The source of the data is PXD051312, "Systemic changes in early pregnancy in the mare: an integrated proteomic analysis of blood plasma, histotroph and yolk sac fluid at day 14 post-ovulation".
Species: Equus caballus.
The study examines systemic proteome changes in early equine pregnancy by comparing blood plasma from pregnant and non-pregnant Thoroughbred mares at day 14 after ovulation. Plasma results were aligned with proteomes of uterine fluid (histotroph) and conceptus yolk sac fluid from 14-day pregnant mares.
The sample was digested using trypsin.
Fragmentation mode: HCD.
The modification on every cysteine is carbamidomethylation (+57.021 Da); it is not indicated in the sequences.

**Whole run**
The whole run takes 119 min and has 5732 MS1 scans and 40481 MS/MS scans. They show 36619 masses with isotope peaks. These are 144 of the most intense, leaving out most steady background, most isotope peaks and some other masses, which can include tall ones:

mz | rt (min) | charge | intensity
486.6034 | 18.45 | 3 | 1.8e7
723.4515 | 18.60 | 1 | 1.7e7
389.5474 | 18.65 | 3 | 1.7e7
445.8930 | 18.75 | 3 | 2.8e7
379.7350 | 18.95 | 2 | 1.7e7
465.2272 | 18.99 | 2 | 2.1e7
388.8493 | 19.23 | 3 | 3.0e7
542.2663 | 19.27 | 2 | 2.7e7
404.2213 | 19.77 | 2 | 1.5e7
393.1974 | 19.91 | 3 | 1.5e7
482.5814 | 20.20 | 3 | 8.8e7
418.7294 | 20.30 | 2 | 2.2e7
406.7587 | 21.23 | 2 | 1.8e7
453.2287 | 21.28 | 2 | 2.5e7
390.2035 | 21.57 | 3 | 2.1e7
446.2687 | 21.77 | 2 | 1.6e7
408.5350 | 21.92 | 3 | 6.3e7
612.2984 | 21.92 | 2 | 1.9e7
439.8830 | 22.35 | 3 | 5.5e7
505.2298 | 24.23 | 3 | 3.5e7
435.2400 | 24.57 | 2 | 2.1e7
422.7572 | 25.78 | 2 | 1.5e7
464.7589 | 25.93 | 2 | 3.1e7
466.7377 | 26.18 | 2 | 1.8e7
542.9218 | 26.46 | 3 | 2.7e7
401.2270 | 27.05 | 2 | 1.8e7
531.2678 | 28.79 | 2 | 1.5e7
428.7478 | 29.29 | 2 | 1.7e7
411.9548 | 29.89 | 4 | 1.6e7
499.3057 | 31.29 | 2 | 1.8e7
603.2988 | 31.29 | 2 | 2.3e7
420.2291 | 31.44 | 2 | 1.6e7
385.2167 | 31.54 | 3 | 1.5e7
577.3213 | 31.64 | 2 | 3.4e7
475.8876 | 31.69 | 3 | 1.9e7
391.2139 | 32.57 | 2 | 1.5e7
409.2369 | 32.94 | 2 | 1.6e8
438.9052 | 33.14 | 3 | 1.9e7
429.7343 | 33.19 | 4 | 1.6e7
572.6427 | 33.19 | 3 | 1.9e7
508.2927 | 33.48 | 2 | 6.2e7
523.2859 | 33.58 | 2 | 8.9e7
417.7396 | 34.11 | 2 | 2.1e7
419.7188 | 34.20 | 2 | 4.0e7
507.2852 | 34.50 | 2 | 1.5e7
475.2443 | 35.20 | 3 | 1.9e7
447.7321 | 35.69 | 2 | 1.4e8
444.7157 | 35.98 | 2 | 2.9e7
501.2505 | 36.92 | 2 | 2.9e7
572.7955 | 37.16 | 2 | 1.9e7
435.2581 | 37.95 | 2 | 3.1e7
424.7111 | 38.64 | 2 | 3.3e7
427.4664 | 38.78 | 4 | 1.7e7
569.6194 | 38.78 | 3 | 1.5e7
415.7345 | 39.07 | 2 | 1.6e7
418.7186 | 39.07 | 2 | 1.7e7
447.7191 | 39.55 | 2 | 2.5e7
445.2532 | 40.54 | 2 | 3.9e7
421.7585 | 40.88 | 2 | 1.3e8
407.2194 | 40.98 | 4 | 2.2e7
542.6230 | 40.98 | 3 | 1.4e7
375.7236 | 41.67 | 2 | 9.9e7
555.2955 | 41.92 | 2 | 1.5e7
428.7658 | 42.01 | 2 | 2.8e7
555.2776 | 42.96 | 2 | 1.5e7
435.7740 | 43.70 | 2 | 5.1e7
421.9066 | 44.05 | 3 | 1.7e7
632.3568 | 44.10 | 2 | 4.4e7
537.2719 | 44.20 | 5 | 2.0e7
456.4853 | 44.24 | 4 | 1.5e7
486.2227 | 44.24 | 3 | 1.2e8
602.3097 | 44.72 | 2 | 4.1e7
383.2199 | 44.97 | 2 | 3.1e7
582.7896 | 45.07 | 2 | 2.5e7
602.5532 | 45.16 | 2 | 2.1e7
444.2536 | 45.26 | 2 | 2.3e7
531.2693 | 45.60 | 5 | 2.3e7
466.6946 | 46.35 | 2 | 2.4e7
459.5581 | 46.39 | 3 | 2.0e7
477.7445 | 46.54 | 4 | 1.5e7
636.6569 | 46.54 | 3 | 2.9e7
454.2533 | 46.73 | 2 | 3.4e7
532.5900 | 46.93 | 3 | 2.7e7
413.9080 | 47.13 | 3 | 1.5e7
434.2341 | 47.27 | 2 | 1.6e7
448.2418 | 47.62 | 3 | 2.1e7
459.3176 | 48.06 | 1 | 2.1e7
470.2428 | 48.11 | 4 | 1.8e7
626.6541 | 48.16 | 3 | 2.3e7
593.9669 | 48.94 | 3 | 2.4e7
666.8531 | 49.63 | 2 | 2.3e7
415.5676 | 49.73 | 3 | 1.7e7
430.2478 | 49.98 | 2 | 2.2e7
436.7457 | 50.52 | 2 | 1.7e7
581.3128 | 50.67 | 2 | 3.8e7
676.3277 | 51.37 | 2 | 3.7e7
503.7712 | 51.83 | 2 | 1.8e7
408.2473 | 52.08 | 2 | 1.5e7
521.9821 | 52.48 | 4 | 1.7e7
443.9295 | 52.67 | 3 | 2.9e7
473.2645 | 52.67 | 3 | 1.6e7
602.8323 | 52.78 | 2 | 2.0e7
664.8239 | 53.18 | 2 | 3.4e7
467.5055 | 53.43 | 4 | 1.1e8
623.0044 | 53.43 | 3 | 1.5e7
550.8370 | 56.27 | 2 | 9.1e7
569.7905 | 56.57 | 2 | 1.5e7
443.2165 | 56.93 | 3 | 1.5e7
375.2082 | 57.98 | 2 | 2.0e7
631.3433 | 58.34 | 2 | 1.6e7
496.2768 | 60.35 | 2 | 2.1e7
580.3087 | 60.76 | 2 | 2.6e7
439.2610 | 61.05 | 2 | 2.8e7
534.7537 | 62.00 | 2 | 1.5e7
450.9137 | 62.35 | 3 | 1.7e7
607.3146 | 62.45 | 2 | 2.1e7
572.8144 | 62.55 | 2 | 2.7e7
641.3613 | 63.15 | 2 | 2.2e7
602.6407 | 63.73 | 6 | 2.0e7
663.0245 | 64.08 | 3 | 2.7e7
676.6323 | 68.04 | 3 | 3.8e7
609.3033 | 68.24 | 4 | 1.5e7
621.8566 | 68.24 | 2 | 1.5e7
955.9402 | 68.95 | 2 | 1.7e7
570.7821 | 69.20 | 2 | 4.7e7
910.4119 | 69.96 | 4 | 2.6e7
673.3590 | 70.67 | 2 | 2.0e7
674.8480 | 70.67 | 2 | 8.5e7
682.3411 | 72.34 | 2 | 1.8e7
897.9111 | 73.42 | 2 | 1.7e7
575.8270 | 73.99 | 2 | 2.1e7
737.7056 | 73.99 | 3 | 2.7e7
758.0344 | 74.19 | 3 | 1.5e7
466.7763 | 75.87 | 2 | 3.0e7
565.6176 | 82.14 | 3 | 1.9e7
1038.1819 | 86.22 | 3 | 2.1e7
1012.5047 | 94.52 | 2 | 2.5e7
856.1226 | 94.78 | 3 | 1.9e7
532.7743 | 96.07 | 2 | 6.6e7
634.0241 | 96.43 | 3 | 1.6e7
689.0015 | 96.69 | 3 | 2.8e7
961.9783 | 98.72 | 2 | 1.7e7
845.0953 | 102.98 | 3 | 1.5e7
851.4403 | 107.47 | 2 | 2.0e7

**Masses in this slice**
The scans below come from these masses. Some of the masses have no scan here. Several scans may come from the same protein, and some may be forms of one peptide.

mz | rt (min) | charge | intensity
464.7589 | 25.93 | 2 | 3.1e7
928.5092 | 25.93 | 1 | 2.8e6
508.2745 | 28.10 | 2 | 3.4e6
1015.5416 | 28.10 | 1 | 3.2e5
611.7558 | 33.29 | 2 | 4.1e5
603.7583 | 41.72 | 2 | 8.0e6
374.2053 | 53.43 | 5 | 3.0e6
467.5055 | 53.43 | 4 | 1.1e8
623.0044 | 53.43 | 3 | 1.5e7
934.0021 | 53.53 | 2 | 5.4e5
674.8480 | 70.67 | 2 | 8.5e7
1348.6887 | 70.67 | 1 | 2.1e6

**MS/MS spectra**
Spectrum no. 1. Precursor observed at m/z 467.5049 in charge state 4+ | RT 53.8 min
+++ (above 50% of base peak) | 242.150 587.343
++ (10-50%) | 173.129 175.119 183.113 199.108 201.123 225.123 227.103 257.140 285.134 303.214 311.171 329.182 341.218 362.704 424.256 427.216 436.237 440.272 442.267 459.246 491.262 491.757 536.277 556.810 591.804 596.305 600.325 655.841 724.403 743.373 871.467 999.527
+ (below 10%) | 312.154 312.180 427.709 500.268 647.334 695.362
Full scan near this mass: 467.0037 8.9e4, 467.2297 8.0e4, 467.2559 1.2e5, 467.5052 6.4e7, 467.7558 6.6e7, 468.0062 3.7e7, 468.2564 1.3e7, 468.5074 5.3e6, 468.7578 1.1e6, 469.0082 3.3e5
Peak annotations: 303.214: y2; 440.272: y3; 587.343: y4; 724.403: y5; 362.704: y5²⁺; 871.467: y6; 436.237: y6²⁺; 999.527: y7; 500.268: y7²⁺; 556.810: y8²⁺; 600.325: y9²⁺; 242.150: b2; 341.218: b3; 442.267: b4; 491.757: y7-NH3²⁺; 655.841: y10-H2O²⁺; 225.123: b2-NH3; 424.256: b4-H2O; 173.129: int VT-CO; 183.113: int VT-H2O; 199.108: int TP; 201.123: int VT; 227.103: int PE; 257.140: int FH-CO; 285.134: int FH; 311.171: int QVT-H2O; 329.182: int QVT; 427.216: int VTPE
Ranked matches: {"IQVTPESLQFHFHRK": 0.99}
Protein: Uterocalin (Q28388)

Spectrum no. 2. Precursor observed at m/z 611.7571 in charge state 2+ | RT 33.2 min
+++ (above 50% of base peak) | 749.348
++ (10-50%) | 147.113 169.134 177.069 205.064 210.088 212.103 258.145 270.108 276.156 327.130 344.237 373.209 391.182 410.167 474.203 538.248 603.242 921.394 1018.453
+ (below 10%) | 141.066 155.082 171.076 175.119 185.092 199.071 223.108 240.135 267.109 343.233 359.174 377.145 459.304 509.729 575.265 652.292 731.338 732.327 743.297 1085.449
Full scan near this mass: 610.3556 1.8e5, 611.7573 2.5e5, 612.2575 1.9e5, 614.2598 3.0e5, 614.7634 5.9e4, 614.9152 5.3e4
Peak annotations: 147.113: y1; 276.156: y2; 391.182: y3; 538.248: y4; 652.292: y5; 749.348: y6; 921.394: y8; 1018.453: y9; 509.729: y9²⁺; 205.064: b2; 258.145: y2-H2O; 731.338: y6-H2O; 732.327: y6-NH3; 141.066: b2-CH4SO; 410.167: b5-CH4SO; 177.069: a2; 603.242: p-NH3²⁺; 155.082: int GP; 212.103: int PN; 270.108: int PGD; 327.130: int DPN; 359.174: int PNF; 377.145: int NFD
Ranked matches: {"M(ox)GPGDPNFDEK": 0.99}
Protein: Uterocalin (Q28388)

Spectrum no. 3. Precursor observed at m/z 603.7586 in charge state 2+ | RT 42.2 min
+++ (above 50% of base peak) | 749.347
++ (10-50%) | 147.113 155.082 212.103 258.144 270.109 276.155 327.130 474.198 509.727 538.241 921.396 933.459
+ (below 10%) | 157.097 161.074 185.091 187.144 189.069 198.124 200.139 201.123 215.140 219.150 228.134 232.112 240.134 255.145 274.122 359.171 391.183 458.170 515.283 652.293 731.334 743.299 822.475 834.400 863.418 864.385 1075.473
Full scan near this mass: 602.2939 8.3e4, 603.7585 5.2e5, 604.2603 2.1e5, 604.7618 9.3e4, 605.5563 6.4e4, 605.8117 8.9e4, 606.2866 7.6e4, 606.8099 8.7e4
Against scan 2, this peptide measures about 16.00 Da lighter. Recurring here: scan 2's y1, y2, y3, y5, y6, y8 and y9²⁺. Moved by the same mass: scan 2's b2 to 189.069.
Peak annotations: 147.113: y1; 276.155: y2; 391.183: y3; 652.293: y5; 749.347: y6; 921.396: y8; 509.727: y9²⁺; 1075.473: y10; 189.069: b2; 458.170: b5; 258.144: y2-H2O; 731.334: y6-H2O; 161.074: a2; 155.082: int GP; 212.103: int PN; 270.109: int PGD; 327.130: int DPN; 359.171: int PNF; 474.198: int DPNF
Ranked matches: {"MGPGDPNFDEK": 0.99}
Protein: Uterocalin (Q28388)

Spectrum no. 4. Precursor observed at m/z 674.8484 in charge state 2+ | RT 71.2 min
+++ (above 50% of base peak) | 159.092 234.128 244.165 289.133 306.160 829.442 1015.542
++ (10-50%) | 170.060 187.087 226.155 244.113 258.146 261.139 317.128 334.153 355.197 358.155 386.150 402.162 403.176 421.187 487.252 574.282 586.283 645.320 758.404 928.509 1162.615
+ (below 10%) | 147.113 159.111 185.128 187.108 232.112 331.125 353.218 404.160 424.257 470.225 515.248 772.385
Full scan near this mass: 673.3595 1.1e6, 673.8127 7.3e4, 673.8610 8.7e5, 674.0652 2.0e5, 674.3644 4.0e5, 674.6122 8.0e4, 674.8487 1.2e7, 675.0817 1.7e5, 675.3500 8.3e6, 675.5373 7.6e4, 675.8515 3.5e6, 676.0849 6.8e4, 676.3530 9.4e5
Peak annotations: 147.113: y1; 244.165: y2; 487.252: y4; 574.282: y5; 645.320: y6; 758.404: y7; 829.442: y8; 928.509: y9; 1015.542: y10; 1162.615: y11; 334.153: b2; 421.187: b3; 226.155: y2-H2O; 355.197: y3-H2O; 470.225: y4-NH3; 403.176: b3-H2O; 306.160: a2; 159.111: int SV-CO; 185.128: int AL; 187.108: int SV; 258.146: int SVA; 331.125: int SNE; 402.162: int ASNE; 159.092: Imm-W
Ranked matches: {"WFSVALASNEPK": 0.99}
Protein: Uterocalin (Q28388)

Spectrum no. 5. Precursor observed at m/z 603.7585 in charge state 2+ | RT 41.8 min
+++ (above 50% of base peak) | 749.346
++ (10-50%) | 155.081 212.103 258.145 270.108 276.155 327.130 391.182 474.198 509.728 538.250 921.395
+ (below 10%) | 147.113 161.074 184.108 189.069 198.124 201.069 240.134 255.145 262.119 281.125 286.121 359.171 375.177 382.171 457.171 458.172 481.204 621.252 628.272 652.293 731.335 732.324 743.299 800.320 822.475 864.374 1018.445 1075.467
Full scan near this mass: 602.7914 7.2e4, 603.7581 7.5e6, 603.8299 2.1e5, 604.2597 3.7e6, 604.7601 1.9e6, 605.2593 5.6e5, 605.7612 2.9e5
Same precursor as scan 3 and at about the same time. The peaks in common include scan 3's y1, y2, y3, y5, y6, y8, y9²⁺ and y10.
Peak annotations: 147.113: y1; 276.155: y2; 391.182: y3; 538.250: y4; 652.293: y5; 749.346: y6; 375.177: y6²⁺; 864.374: y7; 921.395: y8; 1018.445: y9; 509.728: y9²⁺; 1075.467: y10; 189.069: b2; 286.121: b3; 458.172: b5; 258.145: y2-H2O; 731.335: y6-H2O; 732.324: y6-NH3; 161.074: a2; 155.081: int GP; 184.108: int PN-CO; 212.103: int PN; 262.119: int NF; 270.108: int PGD; 327.130: int DPN; 359.171: int PNF; 474.198: int DPNF; 481.204: int PGDPN; 628.272: int PGDPNF
Ranked matches: {"MGPGDPNFDEK": 0.99}
Protein: Uterocalin (Q28388)

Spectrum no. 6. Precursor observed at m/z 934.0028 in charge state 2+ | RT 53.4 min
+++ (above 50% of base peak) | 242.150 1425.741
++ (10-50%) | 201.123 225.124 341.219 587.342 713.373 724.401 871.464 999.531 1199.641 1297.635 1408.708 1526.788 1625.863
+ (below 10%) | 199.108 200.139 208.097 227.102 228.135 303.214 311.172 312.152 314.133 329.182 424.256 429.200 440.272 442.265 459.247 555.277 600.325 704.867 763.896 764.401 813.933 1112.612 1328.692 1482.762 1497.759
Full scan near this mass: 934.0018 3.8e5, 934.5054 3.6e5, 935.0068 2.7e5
Same neutral mass as scan 1, at another charge and at about the same time. Shared peaks include scan 1's b4, y2, y3, y4, y5, y6, y7 and y9²⁺.
Peak annotations: 303.214: y2; 440.272: y3; 587.342: y4; 724.401: y5; 871.464: y6; 999.531: y7; 1112.612: y8; 1199.641: y9; 600.325: y9²⁺; 1328.692: y10; 1425.741: y11; 713.373: y11²⁺; 1526.788: y12; 763.896: y12²⁺; 1625.863: y13; 242.150: b2; 341.219: b3; 442.265: b4; 1408.708: y11-NH3; 704.867: y11-NH3²⁺; 225.124: b2-NH3; 424.256: b4-H2O; 199.108: int TP; 200.139: int QV-CO; 201.123: int VT; 227.102: int PE; 228.135: int QV; 311.172: int QVT-H2O; 314.133: int PES; 329.182: int QVT; 555.277: int PESLQ; 764.401: y12²⁺+i
Ranked matches: {"IQVTPESLQFHFHRK": 0.99}
Protein: Uterocalin (Q28388)

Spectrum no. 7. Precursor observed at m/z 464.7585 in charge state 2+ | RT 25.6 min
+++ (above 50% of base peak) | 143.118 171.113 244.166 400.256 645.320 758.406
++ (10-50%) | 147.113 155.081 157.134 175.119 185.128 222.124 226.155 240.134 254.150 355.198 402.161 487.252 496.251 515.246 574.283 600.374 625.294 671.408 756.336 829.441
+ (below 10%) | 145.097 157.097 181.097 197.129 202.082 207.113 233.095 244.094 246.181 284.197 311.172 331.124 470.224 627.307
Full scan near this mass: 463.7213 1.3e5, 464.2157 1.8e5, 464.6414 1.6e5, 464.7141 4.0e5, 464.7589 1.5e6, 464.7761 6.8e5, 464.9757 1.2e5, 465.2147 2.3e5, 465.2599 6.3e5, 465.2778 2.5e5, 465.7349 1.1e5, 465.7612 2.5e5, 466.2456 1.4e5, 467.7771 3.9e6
Compared with scan 4, the neutral mass is about 420.18 Da lighter. Recurring here: scan 4's y1, y2, y4, y5, y6, y7 and y8.
Peak annotations: 147.113: y1; 244.166: y2; 487.252: y4; 574.283: y5; 645.320: y6; 758.406: y7; 829.441: y8; 171.113: b2; 284.197: b3; 226.155: y2-H2O; 355.198: y3-H2O; 470.224: y4-NH3; 627.307: y6-H2O; 143.118: a2; 157.134: int AL-CO; 185.128: int AL; 202.082: int SN; 244.094: int NE; 331.124: int SNE; 402.161: int ASNE
Ranked matches: {"VALASNEPK": 0.99}
Protein: Uterocalin (Q28388)

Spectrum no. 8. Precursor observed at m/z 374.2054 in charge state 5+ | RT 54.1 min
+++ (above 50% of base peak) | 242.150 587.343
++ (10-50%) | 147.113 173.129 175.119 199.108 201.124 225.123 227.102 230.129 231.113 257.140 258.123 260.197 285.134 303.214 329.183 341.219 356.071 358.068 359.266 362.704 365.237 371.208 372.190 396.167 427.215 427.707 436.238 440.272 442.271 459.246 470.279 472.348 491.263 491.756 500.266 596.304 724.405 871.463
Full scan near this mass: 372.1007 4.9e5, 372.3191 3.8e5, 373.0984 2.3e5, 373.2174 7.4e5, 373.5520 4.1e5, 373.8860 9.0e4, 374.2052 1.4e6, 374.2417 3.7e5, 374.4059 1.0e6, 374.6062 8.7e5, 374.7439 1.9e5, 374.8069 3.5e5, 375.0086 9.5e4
The same neutral mass as scan 1, in a different charge state and at about the same time. The peaks in common include that scan's y2, y3, y4, y5, y5²⁺, y6, y6²⁺ and y7²⁺.
Peak annotations: 147.113: y1; 303.214: y2; 440.272: y3; 587.343: y4; 724.405: y5; 362.704: y5²⁺; 871.463: y6; 436.238: y6²⁺; 500.266: y7²⁺; 242.150: b2; 341.219: b3; 491.756: y7-NH3²⁺; 225.123: b2-NH3; 173.129: int VT-CO; 199.108: int TP; 201.124: int VT; 227.102: int PE; 257.140: int FH-CO; 285.134: int FH; 329.183: int QVT
Ranked matches: {"IQVTPESLQFHFHRK": 0.99}
Protein: Uterocalin (Q28388)

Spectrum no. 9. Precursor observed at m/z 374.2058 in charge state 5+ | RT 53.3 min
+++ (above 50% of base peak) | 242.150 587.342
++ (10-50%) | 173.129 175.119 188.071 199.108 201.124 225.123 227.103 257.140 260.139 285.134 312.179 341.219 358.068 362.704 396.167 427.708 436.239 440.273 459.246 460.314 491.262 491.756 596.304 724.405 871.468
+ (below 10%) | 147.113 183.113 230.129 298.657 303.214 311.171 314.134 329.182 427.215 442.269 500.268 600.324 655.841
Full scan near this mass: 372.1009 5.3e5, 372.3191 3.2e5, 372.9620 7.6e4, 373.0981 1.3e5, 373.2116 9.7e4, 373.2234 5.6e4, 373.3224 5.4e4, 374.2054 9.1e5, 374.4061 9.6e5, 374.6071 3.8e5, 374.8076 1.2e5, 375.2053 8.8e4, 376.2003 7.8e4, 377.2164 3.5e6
The same neutral mass as scan 6, at another charge and at about the same time. Recurring here: scan 6's b3, b4, y2, y3, y4, y5, y6 and y9²⁺.
Peak annotations: 147.113: y1; 303.214: y2; 440.273: y3; 587.342: y4; 724.405: y5; 362.704: y5²⁺; 871.468: y6; 436.239: y6²⁺; 500.268: y7²⁺; 600.324: y9²⁺; 242.150: b2; 341.219: b3; 442.269: b4; 491.756: y7-NH3²⁺; 655.841: y10-H2O²⁺; 225.123: b2-NH3; 173.129: int VT-CO; 183.113: int VT-H2O; 199.108: int TP; 201.124: int VT; 227.103: int PE; 257.140: int FH-CO; 285.134: int FH; 311.171: int QVT-H2O; 314.134: int PES; 329.182: int QVT
Ranked matches: {"IQVTPESLQFHFHRK": 0.99}
Protein: Uterocalin (Q28388)

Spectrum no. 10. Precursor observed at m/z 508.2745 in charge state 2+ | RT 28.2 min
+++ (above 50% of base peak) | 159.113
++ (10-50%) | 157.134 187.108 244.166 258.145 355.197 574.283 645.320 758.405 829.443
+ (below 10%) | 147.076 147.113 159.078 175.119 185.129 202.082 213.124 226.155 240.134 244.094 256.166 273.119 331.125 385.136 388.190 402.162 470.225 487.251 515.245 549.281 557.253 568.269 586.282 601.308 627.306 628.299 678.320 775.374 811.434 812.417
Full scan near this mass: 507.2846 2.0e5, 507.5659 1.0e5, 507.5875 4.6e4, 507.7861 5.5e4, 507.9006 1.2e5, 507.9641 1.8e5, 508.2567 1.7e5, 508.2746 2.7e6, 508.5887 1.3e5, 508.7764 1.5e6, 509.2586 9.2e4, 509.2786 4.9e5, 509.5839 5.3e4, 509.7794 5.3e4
Relative to scan 7, the neutral mass is about 87.03 Da heavier. Shared peaks include that scan's y1, y2, y4, y5, y6, y7 and y8. Moved by the same mass: that scan's b2 to 258.145 (b3 here).
Peak annotations: 147.113: y1; 244.166: y2; 487.251: y4; 574.283: y5; 645.320: y6; 758.405: y7; 829.443: y8; 187.108: b2; 258.145: b3; 226.155: y2-H2O; 355.197: y3-H2O; 470.225: y4-NH3; 557.253: y5-NH3; 627.306: y6-H2O; 628.299: y6-NH3; 811.434: y8-H2O; 812.417: y8-NH3; 240.134: b3-H2O; 159.113: a2; 157.134: int AL-CO; 159.078: int AS; 185.129: int AL; 202.082: int SN; 244.094: int NE; 256.166: int ALA; 273.119: int ASN; 331.125: int SNE; 402.162: int ASNE
Ranked matches: {"SVALASNEPK": 0.99}
Protein: Uterocalin (Q28388)

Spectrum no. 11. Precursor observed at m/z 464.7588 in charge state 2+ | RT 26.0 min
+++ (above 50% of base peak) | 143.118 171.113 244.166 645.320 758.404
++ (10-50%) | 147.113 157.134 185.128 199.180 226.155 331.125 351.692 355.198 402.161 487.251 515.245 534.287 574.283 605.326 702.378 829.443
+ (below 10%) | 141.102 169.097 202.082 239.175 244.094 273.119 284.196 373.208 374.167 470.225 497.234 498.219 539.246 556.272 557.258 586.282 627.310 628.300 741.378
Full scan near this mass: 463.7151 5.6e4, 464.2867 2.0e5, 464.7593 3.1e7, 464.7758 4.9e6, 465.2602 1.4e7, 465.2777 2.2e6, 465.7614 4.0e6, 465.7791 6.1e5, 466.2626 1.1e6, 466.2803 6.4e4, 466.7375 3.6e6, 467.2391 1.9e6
Same precursor as scan 7 and at about the same time. Recurring here: scan 7's b3, y1, y2, y4, y5, y6, y7 and y8.
Peak annotations: 147.113: y1; 244.166: y2; 373.208: y3; 487.251: y4; 574.283: y5; 645.320: y6; 758.404: y7; 829.443: y8; 171.113: b2; 284.196: b3; 226.155: y2-H2O; 355.198: y3-H2O; 470.225: y4-NH3; 556.272: y5-H2O; 557.258: y5-NH3; 627.310: y6-H2O; 741.378: y7-NH3; 143.118: a2; 157.134: int AL-CO; 185.128: int AL; 202.082: int SN; 244.094: int NE; 273.119: int ASN; 331.125: int SNE; 402.161: int ASNE
Ranked matches: {"VALASNEPK": 0.99}
Protein: Uterocalin (Q28388)

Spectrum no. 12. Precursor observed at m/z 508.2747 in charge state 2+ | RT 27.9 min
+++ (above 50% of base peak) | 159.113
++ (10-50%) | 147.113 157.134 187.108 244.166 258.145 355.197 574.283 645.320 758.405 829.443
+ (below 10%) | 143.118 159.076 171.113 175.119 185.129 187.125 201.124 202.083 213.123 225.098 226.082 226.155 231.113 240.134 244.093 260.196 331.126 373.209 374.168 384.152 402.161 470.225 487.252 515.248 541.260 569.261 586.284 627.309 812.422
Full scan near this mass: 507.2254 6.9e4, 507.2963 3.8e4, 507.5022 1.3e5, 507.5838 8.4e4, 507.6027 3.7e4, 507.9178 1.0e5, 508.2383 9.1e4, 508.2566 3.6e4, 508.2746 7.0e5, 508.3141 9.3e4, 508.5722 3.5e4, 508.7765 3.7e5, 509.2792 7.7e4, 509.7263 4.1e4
The same precursor as scan 10 and at about the same time. The peaks in common include scan 10's b3, y1, y2, y4, y5, y6, y7 and y8.
Peak annotations: 147.113: y1; 244.166: y2; 373.209: y3; 487.252: y4; 574.283: y5; 645.320: y6; 758.405: y7; 829.443: y8; 187.108: b2; 258.145: b3; 226.155: y2-H2O; 355.197: y3-H2O; 470.225: y4-NH3; 627.309: y6-H2O; 812.422: y8-NH3; 240.134: b3-H2O; 159.113: a2; 143.118: int VA-CO; 157.134: int AL-CO; 159.076: int AS; 171.113: int VA; 185.129: int AL; 202.083: int SN; 226.082: int NE-H2O; 244.093: int NE; 331.126: int SNE; 402.161: int ASNE
Ranked matches: {"SVALASNEPK": 0.99}
Protein: Uterocalin (Q28388)

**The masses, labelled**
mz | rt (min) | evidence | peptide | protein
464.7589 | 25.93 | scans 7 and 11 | VALASNEPK | Uterocalin (Q28388)
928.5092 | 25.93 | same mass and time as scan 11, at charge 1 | VALASNEPK | Uterocalin (Q28388)
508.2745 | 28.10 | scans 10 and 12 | SVALASNEPK | Uterocalin (Q28388)
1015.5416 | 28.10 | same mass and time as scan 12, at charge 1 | SVALASNEPK | Uterocalin (Q28388)
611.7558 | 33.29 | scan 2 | M(ox)GPGDPNFDEK | Uterocalin (Q28388)
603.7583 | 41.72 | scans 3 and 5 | MGPGDPNFDEK | Uterocalin (Q28388)
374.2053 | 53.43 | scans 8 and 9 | IQVTPESLQFHFHRK | Uterocalin (Q28388)
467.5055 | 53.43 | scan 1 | IQVTPESLQFHFHRK | Uterocalin (Q28388)
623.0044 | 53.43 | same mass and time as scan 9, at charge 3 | IQVTPESLQFHFHRK | Uterocalin (Q28388)
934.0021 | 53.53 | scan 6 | IQVTPESLQFHFHRK | Uterocalin (Q28388)
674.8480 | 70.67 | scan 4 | WFSVALASNEPK | Uterocalin (Q28388)
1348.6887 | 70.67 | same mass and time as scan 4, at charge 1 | WFSVALASNEPK | Uterocalin (Q28388)

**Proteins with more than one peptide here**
- Scans 1, 2, 3, 4, 5, 6, 7, 8, 9, 10, 11 and 12: 5 peptides of Uterocalin (Q28388). These scans cover residues 21-31, 37-48 and 63-77 of its 180 residues.